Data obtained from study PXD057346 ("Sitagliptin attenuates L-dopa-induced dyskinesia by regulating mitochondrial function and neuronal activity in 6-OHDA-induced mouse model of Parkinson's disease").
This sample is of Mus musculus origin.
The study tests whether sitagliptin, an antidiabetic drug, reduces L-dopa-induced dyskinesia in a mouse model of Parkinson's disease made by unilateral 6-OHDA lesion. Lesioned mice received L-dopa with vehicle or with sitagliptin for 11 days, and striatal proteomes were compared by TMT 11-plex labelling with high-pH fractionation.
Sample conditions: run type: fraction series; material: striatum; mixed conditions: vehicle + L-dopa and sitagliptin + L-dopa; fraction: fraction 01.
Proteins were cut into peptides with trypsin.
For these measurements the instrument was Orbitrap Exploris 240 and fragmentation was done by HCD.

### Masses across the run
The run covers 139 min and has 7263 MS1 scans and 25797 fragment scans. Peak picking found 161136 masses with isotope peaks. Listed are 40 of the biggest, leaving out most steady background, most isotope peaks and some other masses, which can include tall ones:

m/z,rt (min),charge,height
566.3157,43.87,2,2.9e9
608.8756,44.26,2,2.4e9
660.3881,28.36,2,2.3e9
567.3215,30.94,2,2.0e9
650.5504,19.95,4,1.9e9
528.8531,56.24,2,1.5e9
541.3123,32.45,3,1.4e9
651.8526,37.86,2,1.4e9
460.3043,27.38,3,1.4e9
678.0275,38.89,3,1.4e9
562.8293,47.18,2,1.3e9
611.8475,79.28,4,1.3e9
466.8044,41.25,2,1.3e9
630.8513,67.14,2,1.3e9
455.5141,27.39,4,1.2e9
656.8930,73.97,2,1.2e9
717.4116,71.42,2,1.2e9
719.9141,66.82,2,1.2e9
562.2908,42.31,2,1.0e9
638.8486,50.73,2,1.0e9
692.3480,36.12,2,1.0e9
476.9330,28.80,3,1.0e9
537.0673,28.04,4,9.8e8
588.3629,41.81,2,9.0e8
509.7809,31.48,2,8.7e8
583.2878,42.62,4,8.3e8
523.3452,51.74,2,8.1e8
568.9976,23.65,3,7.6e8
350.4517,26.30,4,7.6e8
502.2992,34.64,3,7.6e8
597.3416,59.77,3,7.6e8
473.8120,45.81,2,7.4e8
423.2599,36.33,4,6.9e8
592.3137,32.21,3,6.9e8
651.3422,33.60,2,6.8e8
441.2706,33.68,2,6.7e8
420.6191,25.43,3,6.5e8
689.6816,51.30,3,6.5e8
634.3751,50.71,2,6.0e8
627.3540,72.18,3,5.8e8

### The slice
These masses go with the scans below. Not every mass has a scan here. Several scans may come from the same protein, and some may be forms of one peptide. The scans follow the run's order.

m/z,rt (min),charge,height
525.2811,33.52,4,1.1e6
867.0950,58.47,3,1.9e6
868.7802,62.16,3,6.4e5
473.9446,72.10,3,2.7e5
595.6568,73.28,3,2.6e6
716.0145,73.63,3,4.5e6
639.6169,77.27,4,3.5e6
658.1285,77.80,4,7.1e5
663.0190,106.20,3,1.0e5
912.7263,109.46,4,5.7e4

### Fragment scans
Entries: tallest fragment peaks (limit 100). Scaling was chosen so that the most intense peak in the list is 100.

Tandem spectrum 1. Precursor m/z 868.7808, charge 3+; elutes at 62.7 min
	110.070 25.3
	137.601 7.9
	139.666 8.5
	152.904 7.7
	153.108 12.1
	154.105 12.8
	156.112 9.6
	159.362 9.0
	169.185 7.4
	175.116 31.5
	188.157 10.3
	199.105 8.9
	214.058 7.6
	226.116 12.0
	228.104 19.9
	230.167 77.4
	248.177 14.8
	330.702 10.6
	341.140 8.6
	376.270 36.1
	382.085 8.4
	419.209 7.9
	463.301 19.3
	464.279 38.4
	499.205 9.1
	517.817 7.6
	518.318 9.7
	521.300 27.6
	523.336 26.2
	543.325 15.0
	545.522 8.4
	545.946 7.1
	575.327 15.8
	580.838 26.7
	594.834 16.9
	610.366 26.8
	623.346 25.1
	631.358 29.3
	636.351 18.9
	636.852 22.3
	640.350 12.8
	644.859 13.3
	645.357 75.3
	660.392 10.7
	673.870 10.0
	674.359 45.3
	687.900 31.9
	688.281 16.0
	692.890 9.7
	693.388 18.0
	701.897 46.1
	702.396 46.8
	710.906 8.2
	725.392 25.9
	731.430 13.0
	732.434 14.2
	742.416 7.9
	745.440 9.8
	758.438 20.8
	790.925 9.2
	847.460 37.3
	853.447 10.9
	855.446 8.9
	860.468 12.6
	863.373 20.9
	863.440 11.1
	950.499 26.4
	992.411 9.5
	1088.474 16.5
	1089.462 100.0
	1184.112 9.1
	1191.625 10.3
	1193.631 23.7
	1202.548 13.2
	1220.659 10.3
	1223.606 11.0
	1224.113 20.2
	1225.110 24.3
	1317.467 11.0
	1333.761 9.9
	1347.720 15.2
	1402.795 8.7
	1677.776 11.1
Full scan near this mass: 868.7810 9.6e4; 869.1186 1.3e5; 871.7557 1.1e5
Candidates: no peptide assigned

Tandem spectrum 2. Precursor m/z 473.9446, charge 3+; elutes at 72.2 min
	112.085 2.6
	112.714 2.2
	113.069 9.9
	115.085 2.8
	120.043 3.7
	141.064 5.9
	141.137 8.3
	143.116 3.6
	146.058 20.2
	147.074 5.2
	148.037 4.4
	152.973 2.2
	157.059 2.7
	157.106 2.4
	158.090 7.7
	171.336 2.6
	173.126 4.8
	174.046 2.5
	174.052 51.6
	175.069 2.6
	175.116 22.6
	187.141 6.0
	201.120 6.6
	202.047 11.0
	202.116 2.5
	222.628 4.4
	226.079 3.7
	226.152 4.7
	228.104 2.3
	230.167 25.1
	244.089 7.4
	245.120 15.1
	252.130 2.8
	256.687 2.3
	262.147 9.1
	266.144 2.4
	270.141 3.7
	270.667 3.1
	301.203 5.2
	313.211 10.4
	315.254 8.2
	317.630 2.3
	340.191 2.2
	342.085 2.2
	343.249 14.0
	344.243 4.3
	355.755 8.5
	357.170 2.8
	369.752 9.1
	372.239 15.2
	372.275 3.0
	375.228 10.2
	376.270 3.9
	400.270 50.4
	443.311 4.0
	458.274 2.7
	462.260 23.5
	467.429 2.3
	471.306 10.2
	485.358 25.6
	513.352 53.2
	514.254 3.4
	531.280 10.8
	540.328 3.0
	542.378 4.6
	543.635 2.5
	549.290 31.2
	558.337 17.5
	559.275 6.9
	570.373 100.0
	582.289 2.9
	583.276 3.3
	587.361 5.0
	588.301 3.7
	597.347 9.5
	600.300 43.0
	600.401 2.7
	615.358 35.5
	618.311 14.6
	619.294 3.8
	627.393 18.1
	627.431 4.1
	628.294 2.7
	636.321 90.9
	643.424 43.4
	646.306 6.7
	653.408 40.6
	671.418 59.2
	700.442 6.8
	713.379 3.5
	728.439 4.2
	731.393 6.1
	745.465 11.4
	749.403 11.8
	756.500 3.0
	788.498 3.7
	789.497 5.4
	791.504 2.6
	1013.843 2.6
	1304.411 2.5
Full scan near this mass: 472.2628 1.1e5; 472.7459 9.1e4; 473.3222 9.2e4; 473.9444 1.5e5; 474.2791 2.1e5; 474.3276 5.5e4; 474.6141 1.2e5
Candidates:
1. (tmt)-LGLGTLSSSLSR, 99%
Annotation:
112.085: immonium R-NH3
147.074: internal SS-CO
157.059: internal SS-H2O
157.106: y1-H2O
158.090: y1-NH3
173.126: internal LS-CO
175.069: internal SS
175.116: y1
201.120: internal LS
222.628: y4-H2O++
230.167: whole tag
245.120: y2-NH3
262.147: y2
266.144: y5-H2O++
315.254: a1
343.249: b1
372.275: a2
375.228: y3
400.270: b2
462.260: y4
485.358: a3
513.352: b3
531.280: y5-H2O
542.378: a4
549.290: y5
570.373: b4
618.311: y6-H2O
619.294: y6-NH3
636.321: y6
643.424: a5
653.408: b5-H2O
671.418: b5
731.393: y7-H2O
749.403: y7

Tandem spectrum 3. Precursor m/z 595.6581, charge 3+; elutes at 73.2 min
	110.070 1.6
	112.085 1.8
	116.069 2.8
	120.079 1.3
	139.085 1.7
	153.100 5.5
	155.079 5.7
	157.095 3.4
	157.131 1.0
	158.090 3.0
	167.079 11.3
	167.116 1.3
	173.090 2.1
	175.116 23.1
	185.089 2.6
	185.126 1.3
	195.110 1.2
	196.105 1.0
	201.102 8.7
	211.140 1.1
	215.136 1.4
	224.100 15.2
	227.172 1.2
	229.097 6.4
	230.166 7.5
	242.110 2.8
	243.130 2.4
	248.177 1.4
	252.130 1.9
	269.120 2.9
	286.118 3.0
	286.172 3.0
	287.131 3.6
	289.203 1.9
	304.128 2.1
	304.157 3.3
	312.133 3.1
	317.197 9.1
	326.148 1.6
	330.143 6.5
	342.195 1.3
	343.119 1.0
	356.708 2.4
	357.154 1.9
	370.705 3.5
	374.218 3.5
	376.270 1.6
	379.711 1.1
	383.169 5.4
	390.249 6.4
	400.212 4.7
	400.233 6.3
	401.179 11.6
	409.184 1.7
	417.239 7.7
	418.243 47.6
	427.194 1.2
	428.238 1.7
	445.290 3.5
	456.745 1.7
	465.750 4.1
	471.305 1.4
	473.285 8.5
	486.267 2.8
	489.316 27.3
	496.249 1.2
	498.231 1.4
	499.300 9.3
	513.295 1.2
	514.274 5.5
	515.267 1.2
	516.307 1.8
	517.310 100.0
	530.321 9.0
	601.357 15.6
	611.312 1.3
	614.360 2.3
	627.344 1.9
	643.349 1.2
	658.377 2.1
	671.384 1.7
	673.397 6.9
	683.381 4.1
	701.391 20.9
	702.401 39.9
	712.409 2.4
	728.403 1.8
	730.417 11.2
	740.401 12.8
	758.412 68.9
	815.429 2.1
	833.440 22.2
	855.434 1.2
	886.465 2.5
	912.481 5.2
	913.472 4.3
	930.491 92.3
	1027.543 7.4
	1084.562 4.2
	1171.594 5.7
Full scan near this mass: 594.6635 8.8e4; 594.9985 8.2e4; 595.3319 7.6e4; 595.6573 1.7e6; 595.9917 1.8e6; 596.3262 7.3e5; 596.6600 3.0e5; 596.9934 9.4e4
Candidates:
1. (tmt)-STVPSGPPMTAILER, 99%
Annotation:
112.085: immonium R-NH3
155.079: internal GP
157.095: internal PS-CO
157.131: internal AI-CO
158.090: y1-NH3
167.079: internal PS-H2O
167.116: internal PP-CO
173.090: internal TA
175.116: y1
185.089: internal PS
185.126: internal AI
195.110: internal PP
201.102: internal PM-CO
215.136: internal LE-CO
224.100: internal PSG-H2O
227.172: internal IL
229.097: internal PM
230.166: whole tag
242.110: internal PSG
243.130: internal LE
252.130: internal GPP
286.118: internal MTA-H2O
286.172: internal TAI
287.131: y2-NH3
289.203: a1
304.128: internal MTA
304.157: y2
312.133: internal PMT-H2O
317.197: b1
326.148: internal PPM
330.143: internal PMT
383.169: internal GPPM
390.249: a2
400.212: y3-NH3
400.233: b2-H2O
401.179: internal PMTA
417.239: y3
418.243: b2
427.194: internal PPMT
456.745: y8-H2O++
465.750: y8++
489.316: a3
498.231: internal PPMTA
499.300: b3-H2O
513.295: y4-NH3
514.274: y9++
517.310: b3
530.321: y4
601.357: y5
611.312: internal PPMTAI
614.360: b4
627.344: internal PMTAIL
673.397: a5
683.381: b5-H2O
701.391: b5
702.401: y6
730.417: a6
740.401: b6-H2O
758.412: b6
815.429: y7-H2O
833.440: y7
912.481: y8-H2O
913.472: y8-NH3
930.491: y8
1027.543: y9
1084.562: y10
1171.594: y11

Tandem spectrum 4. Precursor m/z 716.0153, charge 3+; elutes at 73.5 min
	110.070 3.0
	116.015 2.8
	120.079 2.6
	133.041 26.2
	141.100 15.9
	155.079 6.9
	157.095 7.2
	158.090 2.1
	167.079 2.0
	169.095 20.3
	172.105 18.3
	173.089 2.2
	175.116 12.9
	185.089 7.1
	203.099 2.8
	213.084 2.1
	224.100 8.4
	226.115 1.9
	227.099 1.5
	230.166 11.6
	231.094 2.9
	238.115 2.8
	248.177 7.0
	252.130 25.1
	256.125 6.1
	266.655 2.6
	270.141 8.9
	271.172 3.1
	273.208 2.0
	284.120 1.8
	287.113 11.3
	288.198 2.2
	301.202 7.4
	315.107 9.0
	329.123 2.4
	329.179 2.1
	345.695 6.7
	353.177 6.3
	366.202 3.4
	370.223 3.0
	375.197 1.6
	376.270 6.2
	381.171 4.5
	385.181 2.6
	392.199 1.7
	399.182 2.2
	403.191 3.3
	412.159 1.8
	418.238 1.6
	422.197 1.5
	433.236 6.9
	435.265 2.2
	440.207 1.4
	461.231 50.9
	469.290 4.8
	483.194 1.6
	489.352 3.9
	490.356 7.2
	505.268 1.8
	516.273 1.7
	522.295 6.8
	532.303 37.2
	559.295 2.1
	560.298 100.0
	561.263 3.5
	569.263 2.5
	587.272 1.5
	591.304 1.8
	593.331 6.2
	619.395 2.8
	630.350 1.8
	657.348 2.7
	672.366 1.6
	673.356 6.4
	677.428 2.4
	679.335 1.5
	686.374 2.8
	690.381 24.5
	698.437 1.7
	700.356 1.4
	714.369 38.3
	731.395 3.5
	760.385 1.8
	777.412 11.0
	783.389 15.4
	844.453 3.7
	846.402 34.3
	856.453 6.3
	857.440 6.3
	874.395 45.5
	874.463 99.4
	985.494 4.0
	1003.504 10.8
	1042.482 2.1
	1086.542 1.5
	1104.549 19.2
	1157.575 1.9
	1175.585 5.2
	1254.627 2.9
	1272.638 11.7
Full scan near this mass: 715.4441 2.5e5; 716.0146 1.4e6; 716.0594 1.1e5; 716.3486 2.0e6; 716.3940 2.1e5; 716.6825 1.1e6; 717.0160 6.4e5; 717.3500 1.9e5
Candidates:
1. (tmt)-AC(cam)VPGC(cam)PATEPSPASFLR, 99%
Annotation:
120.079: immonium F
133.041: immonium C(cam)
141.100: internal PA-CO
155.079: internal PG
157.095: internal PS-CO
158.090: y1-NH3
167.079: internal PS-H2O
169.095: internal PA
173.089: internal AT
175.116: y1
185.089: internal PS
203.099: internal TE-CO
213.084: internal TE-H2O
227.099: internal EP
230.166: whole tag
231.094: internal TE
238.115: internal SPA-H2O
252.130: internal PAT-H2O
256.125: internal SPA
270.141: internal PAT
271.172: y2-NH3
273.208: a1
288.198: y2
301.202: b1
315.107: internal PGC(cam)
329.123: internal C(cam)PA
345.695: y6++
353.177: internal PSPA
399.182: internal PATE
403.191: internal PASF
412.159: internal PGC(cam)P
418.238: y3-NH3
433.236: a2
435.265: y3
440.207: internal PSPAS
461.231: b2
483.194: internal PGC(cam)PA
505.268: y4-NH3
516.273: internal PASFL
522.295: y4
532.303: a3
560.298: b3
587.272: internal PSPASF
593.331: y5
657.348: b4
672.366: y6-H2O
673.356: y6-NH3
686.374: a5
690.381: y6
714.369: b5
760.385: y7-NH3
777.412: y7
846.402: a6
856.453: y8-H2O
857.440: y8-NH3
874.395: b6
874.463: y8
985.494: y9-H2O
1003.504: y9
1042.482: b8
1086.542: y10-H2O
1104.549: y10
1157.575: y11-H2O
1175.585: y11
1254.627: y12-H2O
1272.638: y12

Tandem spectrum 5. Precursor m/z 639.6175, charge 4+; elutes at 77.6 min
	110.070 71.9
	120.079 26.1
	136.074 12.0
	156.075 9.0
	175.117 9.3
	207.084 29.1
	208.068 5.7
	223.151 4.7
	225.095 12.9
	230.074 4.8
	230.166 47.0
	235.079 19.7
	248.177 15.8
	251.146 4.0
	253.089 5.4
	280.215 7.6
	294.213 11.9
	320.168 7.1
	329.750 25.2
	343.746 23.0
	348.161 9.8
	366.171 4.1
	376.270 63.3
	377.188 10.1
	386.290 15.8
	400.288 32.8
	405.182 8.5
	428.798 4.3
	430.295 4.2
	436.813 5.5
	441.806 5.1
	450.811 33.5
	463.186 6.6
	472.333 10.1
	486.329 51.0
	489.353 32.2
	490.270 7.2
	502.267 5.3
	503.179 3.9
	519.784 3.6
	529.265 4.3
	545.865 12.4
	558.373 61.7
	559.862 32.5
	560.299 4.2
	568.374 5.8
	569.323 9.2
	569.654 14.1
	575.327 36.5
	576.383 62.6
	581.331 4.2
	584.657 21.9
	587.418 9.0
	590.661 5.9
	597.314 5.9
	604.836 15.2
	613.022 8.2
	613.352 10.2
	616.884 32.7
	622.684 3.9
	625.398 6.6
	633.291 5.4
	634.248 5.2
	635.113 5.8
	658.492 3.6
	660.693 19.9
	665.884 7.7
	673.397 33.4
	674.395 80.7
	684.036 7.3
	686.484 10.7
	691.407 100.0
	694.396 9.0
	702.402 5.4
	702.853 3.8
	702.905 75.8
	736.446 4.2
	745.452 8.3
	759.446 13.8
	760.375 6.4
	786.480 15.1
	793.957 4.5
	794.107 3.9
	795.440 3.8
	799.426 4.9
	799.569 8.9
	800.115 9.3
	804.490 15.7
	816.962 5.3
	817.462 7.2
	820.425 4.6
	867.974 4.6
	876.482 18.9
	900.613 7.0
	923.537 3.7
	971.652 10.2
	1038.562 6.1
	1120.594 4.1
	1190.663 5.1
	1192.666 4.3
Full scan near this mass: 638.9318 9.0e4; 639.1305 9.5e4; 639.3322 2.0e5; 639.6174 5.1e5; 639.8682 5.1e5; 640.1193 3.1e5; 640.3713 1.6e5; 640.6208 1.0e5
Candidates:
1. (tmt)-K(tmt)VITAFNDGLN(-nh3)HLDSLK(tmt), 75%
Annotation:
110.070: immonium H
120.079: immonium F
207.084: internal N(-nh3)H-CO
223.151: internal HL-CO
230.074: internal ND
230.166: whole tag
235.079: internal N(-nh3)H
251.146: internal HL
294.213: b1++
343.746: b2++
348.161: internal LN(-nh3)H
366.171: internal HLD
376.270: y1
400.288: b3++
405.182: internal GLN(-nh3)H
441.806: b4-H2O++
450.811: b4++
463.186: internal N(-nh3)HLD
486.329: b5++
489.353: y2
519.784: y7++
558.373: y3-H2O
559.862: b6++
576.383: y3
584.657: b12+++
587.418: b1
604.836: y9++
616.884: b7++
635.113: prec-H2O++++
658.492: a2
660.693: b14+++
665.884: b8-NH3++
673.397: y4-H2O
674.395: b8++
686.484: b2
691.407: y4
694.396: b9-NH3++
702.905: b9++
759.446: b10++
786.480: y5-H2O
799.569: b3
804.490: y5
867.974: b12-NH3++
876.482: b12++
900.613: b4
923.537: y6-H2O
971.652: b5
1038.562: y7
1190.663: y9-H2O

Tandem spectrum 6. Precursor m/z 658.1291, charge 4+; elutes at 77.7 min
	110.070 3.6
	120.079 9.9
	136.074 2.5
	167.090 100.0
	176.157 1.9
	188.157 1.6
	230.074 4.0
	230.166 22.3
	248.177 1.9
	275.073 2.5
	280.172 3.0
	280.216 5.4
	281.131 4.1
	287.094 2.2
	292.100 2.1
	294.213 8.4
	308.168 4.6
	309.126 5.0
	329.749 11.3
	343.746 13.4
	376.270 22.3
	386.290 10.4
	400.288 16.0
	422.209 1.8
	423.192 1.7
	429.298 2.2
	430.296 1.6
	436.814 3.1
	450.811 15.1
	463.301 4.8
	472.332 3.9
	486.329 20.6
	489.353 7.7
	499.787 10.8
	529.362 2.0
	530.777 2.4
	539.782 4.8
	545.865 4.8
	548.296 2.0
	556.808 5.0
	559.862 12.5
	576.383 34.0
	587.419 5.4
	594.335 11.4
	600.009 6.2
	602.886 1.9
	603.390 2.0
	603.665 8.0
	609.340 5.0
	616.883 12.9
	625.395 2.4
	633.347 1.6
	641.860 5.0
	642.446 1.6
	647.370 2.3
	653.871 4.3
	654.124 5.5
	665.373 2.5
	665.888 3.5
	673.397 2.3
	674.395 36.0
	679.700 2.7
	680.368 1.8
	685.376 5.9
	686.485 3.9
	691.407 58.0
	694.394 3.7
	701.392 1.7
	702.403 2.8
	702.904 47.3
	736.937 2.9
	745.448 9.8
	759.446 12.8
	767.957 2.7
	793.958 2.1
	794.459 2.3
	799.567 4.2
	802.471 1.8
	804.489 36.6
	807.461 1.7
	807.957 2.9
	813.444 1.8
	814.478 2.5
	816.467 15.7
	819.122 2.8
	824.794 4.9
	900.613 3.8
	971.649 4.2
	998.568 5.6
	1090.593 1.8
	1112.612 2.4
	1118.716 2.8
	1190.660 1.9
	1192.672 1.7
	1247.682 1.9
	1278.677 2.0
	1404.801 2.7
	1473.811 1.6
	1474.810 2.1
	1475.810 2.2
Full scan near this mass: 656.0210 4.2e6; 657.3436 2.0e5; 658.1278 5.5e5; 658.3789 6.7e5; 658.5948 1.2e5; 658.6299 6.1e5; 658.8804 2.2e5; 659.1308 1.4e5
Candidates:
1. (tmt)-K(tmt)VITAFNDGLNH(cam)LDSLK(tmt), 90%
Annotation:
110.070: immonium H
120.079: immonium F
230.074: internal ND
230.166: whole tag
280.172: internal H(cam)L-CO
281.131: internal NH(cam)-CO
287.094: internal NDG
294.213: b1++
308.168: internal H(cam)L
309.126: internal NH(cam)
343.746: b2++
376.270: y1
400.288: b3++
422.209: internal LNH(cam)
423.192: internal H(cam)LD
450.811: b4++
486.329: b5++
489.353: y2
499.787: y6++
548.296: y7-NH3++
556.808: y7++
559.862: b6++
576.383: y3
587.419: b1
609.340: b12+++
616.883: b7++
633.347: y9-NH3++
641.860: y9++
653.871: prec-NH3++++
654.124: prec-NH3++++ iso1
665.888: b8-NH3++
673.397: y4-H2O
674.395: b8++
685.376: b14+++
686.485: b2
691.407: y4
694.394: b9-NH3++
702.904: b9++
759.446: b10++
799.567: b3
804.489: y5
807.461: b11-H2O++
807.957: b11-NH3++
816.467: b11++
900.613: b4
971.649: b5
998.568: y6
1112.612: y7
1118.716: b6
1404.801: b9

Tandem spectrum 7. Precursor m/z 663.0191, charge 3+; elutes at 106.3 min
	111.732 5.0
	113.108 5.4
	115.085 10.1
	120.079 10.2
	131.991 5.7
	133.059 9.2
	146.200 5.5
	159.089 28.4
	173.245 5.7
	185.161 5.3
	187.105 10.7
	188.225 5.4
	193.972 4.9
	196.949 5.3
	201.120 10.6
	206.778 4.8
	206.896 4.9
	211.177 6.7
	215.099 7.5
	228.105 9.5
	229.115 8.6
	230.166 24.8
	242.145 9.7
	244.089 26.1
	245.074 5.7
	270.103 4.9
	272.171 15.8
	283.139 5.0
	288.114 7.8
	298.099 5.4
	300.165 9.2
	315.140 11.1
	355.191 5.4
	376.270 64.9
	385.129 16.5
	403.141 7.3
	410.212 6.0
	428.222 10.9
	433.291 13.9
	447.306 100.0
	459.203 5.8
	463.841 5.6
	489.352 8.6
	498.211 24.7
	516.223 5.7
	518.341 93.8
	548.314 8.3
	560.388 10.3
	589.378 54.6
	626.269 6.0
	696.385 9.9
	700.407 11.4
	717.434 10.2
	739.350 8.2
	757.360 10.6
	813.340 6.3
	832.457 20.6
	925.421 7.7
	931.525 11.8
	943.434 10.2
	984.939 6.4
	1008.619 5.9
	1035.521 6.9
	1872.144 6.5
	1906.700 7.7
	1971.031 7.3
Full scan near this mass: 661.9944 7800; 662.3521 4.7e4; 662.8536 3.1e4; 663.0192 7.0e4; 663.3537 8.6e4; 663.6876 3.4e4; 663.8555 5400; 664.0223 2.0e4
Candidates:
1. LDEGTIQWIVDQAAAK(tmt), 99%
Annotation:
159.089: immonium W
187.105: internal VD-CO
201.120: a2
215.099: internal VD
229.115: b2
230.166: whole tag
242.145: internal IQ
244.089: internal DQ
245.074: internal DE
270.103: internal EGT-H2O
272.171: internal WI-CO
288.114: internal EGT
300.165: internal WI
315.140: internal QW
376.270: y1
403.141: internal DEGT
428.222: internal IQW
447.306: y2
498.211: b5-H2O
516.223: b5
518.341: y3
589.378: y4
700.407: y5-NH3
717.434: y5
739.350: b7-H2O
757.360: b7
832.457: y6
925.421: b8-H2O
931.525: y7
943.434: b8

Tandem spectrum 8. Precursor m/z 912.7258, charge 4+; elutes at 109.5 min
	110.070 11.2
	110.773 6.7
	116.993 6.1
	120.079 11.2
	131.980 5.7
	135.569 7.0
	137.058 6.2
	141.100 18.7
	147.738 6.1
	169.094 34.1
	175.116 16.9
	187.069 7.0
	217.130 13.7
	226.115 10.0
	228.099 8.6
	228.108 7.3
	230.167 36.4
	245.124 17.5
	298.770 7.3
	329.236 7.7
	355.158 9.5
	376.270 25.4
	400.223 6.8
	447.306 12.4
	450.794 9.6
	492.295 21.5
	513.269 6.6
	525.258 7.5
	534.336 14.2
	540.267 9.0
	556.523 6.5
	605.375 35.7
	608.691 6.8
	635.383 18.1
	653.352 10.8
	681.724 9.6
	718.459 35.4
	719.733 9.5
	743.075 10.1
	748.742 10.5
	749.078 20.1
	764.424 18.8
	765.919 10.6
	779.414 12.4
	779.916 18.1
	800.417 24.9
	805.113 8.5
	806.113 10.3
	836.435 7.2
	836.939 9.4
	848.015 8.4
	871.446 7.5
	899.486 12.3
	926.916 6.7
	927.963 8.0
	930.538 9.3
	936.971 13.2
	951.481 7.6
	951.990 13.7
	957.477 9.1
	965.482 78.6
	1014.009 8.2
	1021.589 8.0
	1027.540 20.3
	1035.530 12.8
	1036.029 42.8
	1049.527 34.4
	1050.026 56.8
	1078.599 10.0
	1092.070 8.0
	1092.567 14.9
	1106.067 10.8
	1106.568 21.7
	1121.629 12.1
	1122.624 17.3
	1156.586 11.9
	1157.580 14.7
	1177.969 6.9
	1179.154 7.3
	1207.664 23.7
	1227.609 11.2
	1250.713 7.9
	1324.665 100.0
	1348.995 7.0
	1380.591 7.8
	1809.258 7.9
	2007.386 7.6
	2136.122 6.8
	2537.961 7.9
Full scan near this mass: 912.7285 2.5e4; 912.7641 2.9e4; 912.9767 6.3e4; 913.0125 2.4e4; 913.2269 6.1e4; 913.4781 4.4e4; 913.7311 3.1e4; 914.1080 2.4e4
Candidates:
1. (tmt)-VYLLPDGREEGVGGSGGGPALLPAEGAVFLTTYR, 99%
Annotation:
120.079: immonium F
175.116: y1
226.115: internal GPA
230.167: whole tag
329.236: b1
355.158: internal PAEG
492.295: b2
525.258: internal PAEGAV
540.267: y4
605.375: b3
653.352: y5
718.459: b4
779.414: b12++
779.916: b12++ iso1
800.417: y6
836.435: b14++
836.939: b14++ iso1
871.446: b15-NH3++
899.486: y7
927.963: b17-H2O++
930.538: b6
936.971: b17++
965.482: b18++
1014.009: b19++
1027.540: y9
1049.527: b20++
1050.026: b20++ iso1
1106.067: b21++
1106.568: b21++ iso1
1156.586: y10
1157.580: y10 iso1
1227.609: y11
1324.665: y12

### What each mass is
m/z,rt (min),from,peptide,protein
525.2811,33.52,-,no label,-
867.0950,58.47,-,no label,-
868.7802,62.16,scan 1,no label,-
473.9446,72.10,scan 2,(tmt)-LGLGTLSSSLSR,Sbf1
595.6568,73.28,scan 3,(tmt)-STVPSGPPMTAILER,Sbf1
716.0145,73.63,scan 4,(tmt)-AC(cam)VPGC(cam)PATEPSPASFLR,Sbf1
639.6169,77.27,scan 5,(tmt)-K(tmt)VITAFNDGLN(-nh3)HLDSLK(tmt) (uncertain),"Hbb-b1 (or a close relative), if the peptide is right"
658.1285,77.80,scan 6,(tmt)-K(tmt)VITAFNDGLNH(cam)LDSLK(tmt),Hbb-b1 (or a close relative)
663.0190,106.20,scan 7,LDEGTIQWIVDQAAAK(tmt),Sbf1
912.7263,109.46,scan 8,(tmt)-VYLLPDGREEGVGGSGGGPALLPAEGAVFLTTYR,Sbf1

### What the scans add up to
- Scans 2, 3, 4, 7 and 8: 5 peptides of Myotubularin-related protein 5 (Sbf1, Q6ZPE2). These scans cover residues 508-523, 537-551, 902-935, 1133-1144 and 1369-1386 of its 1867 residues.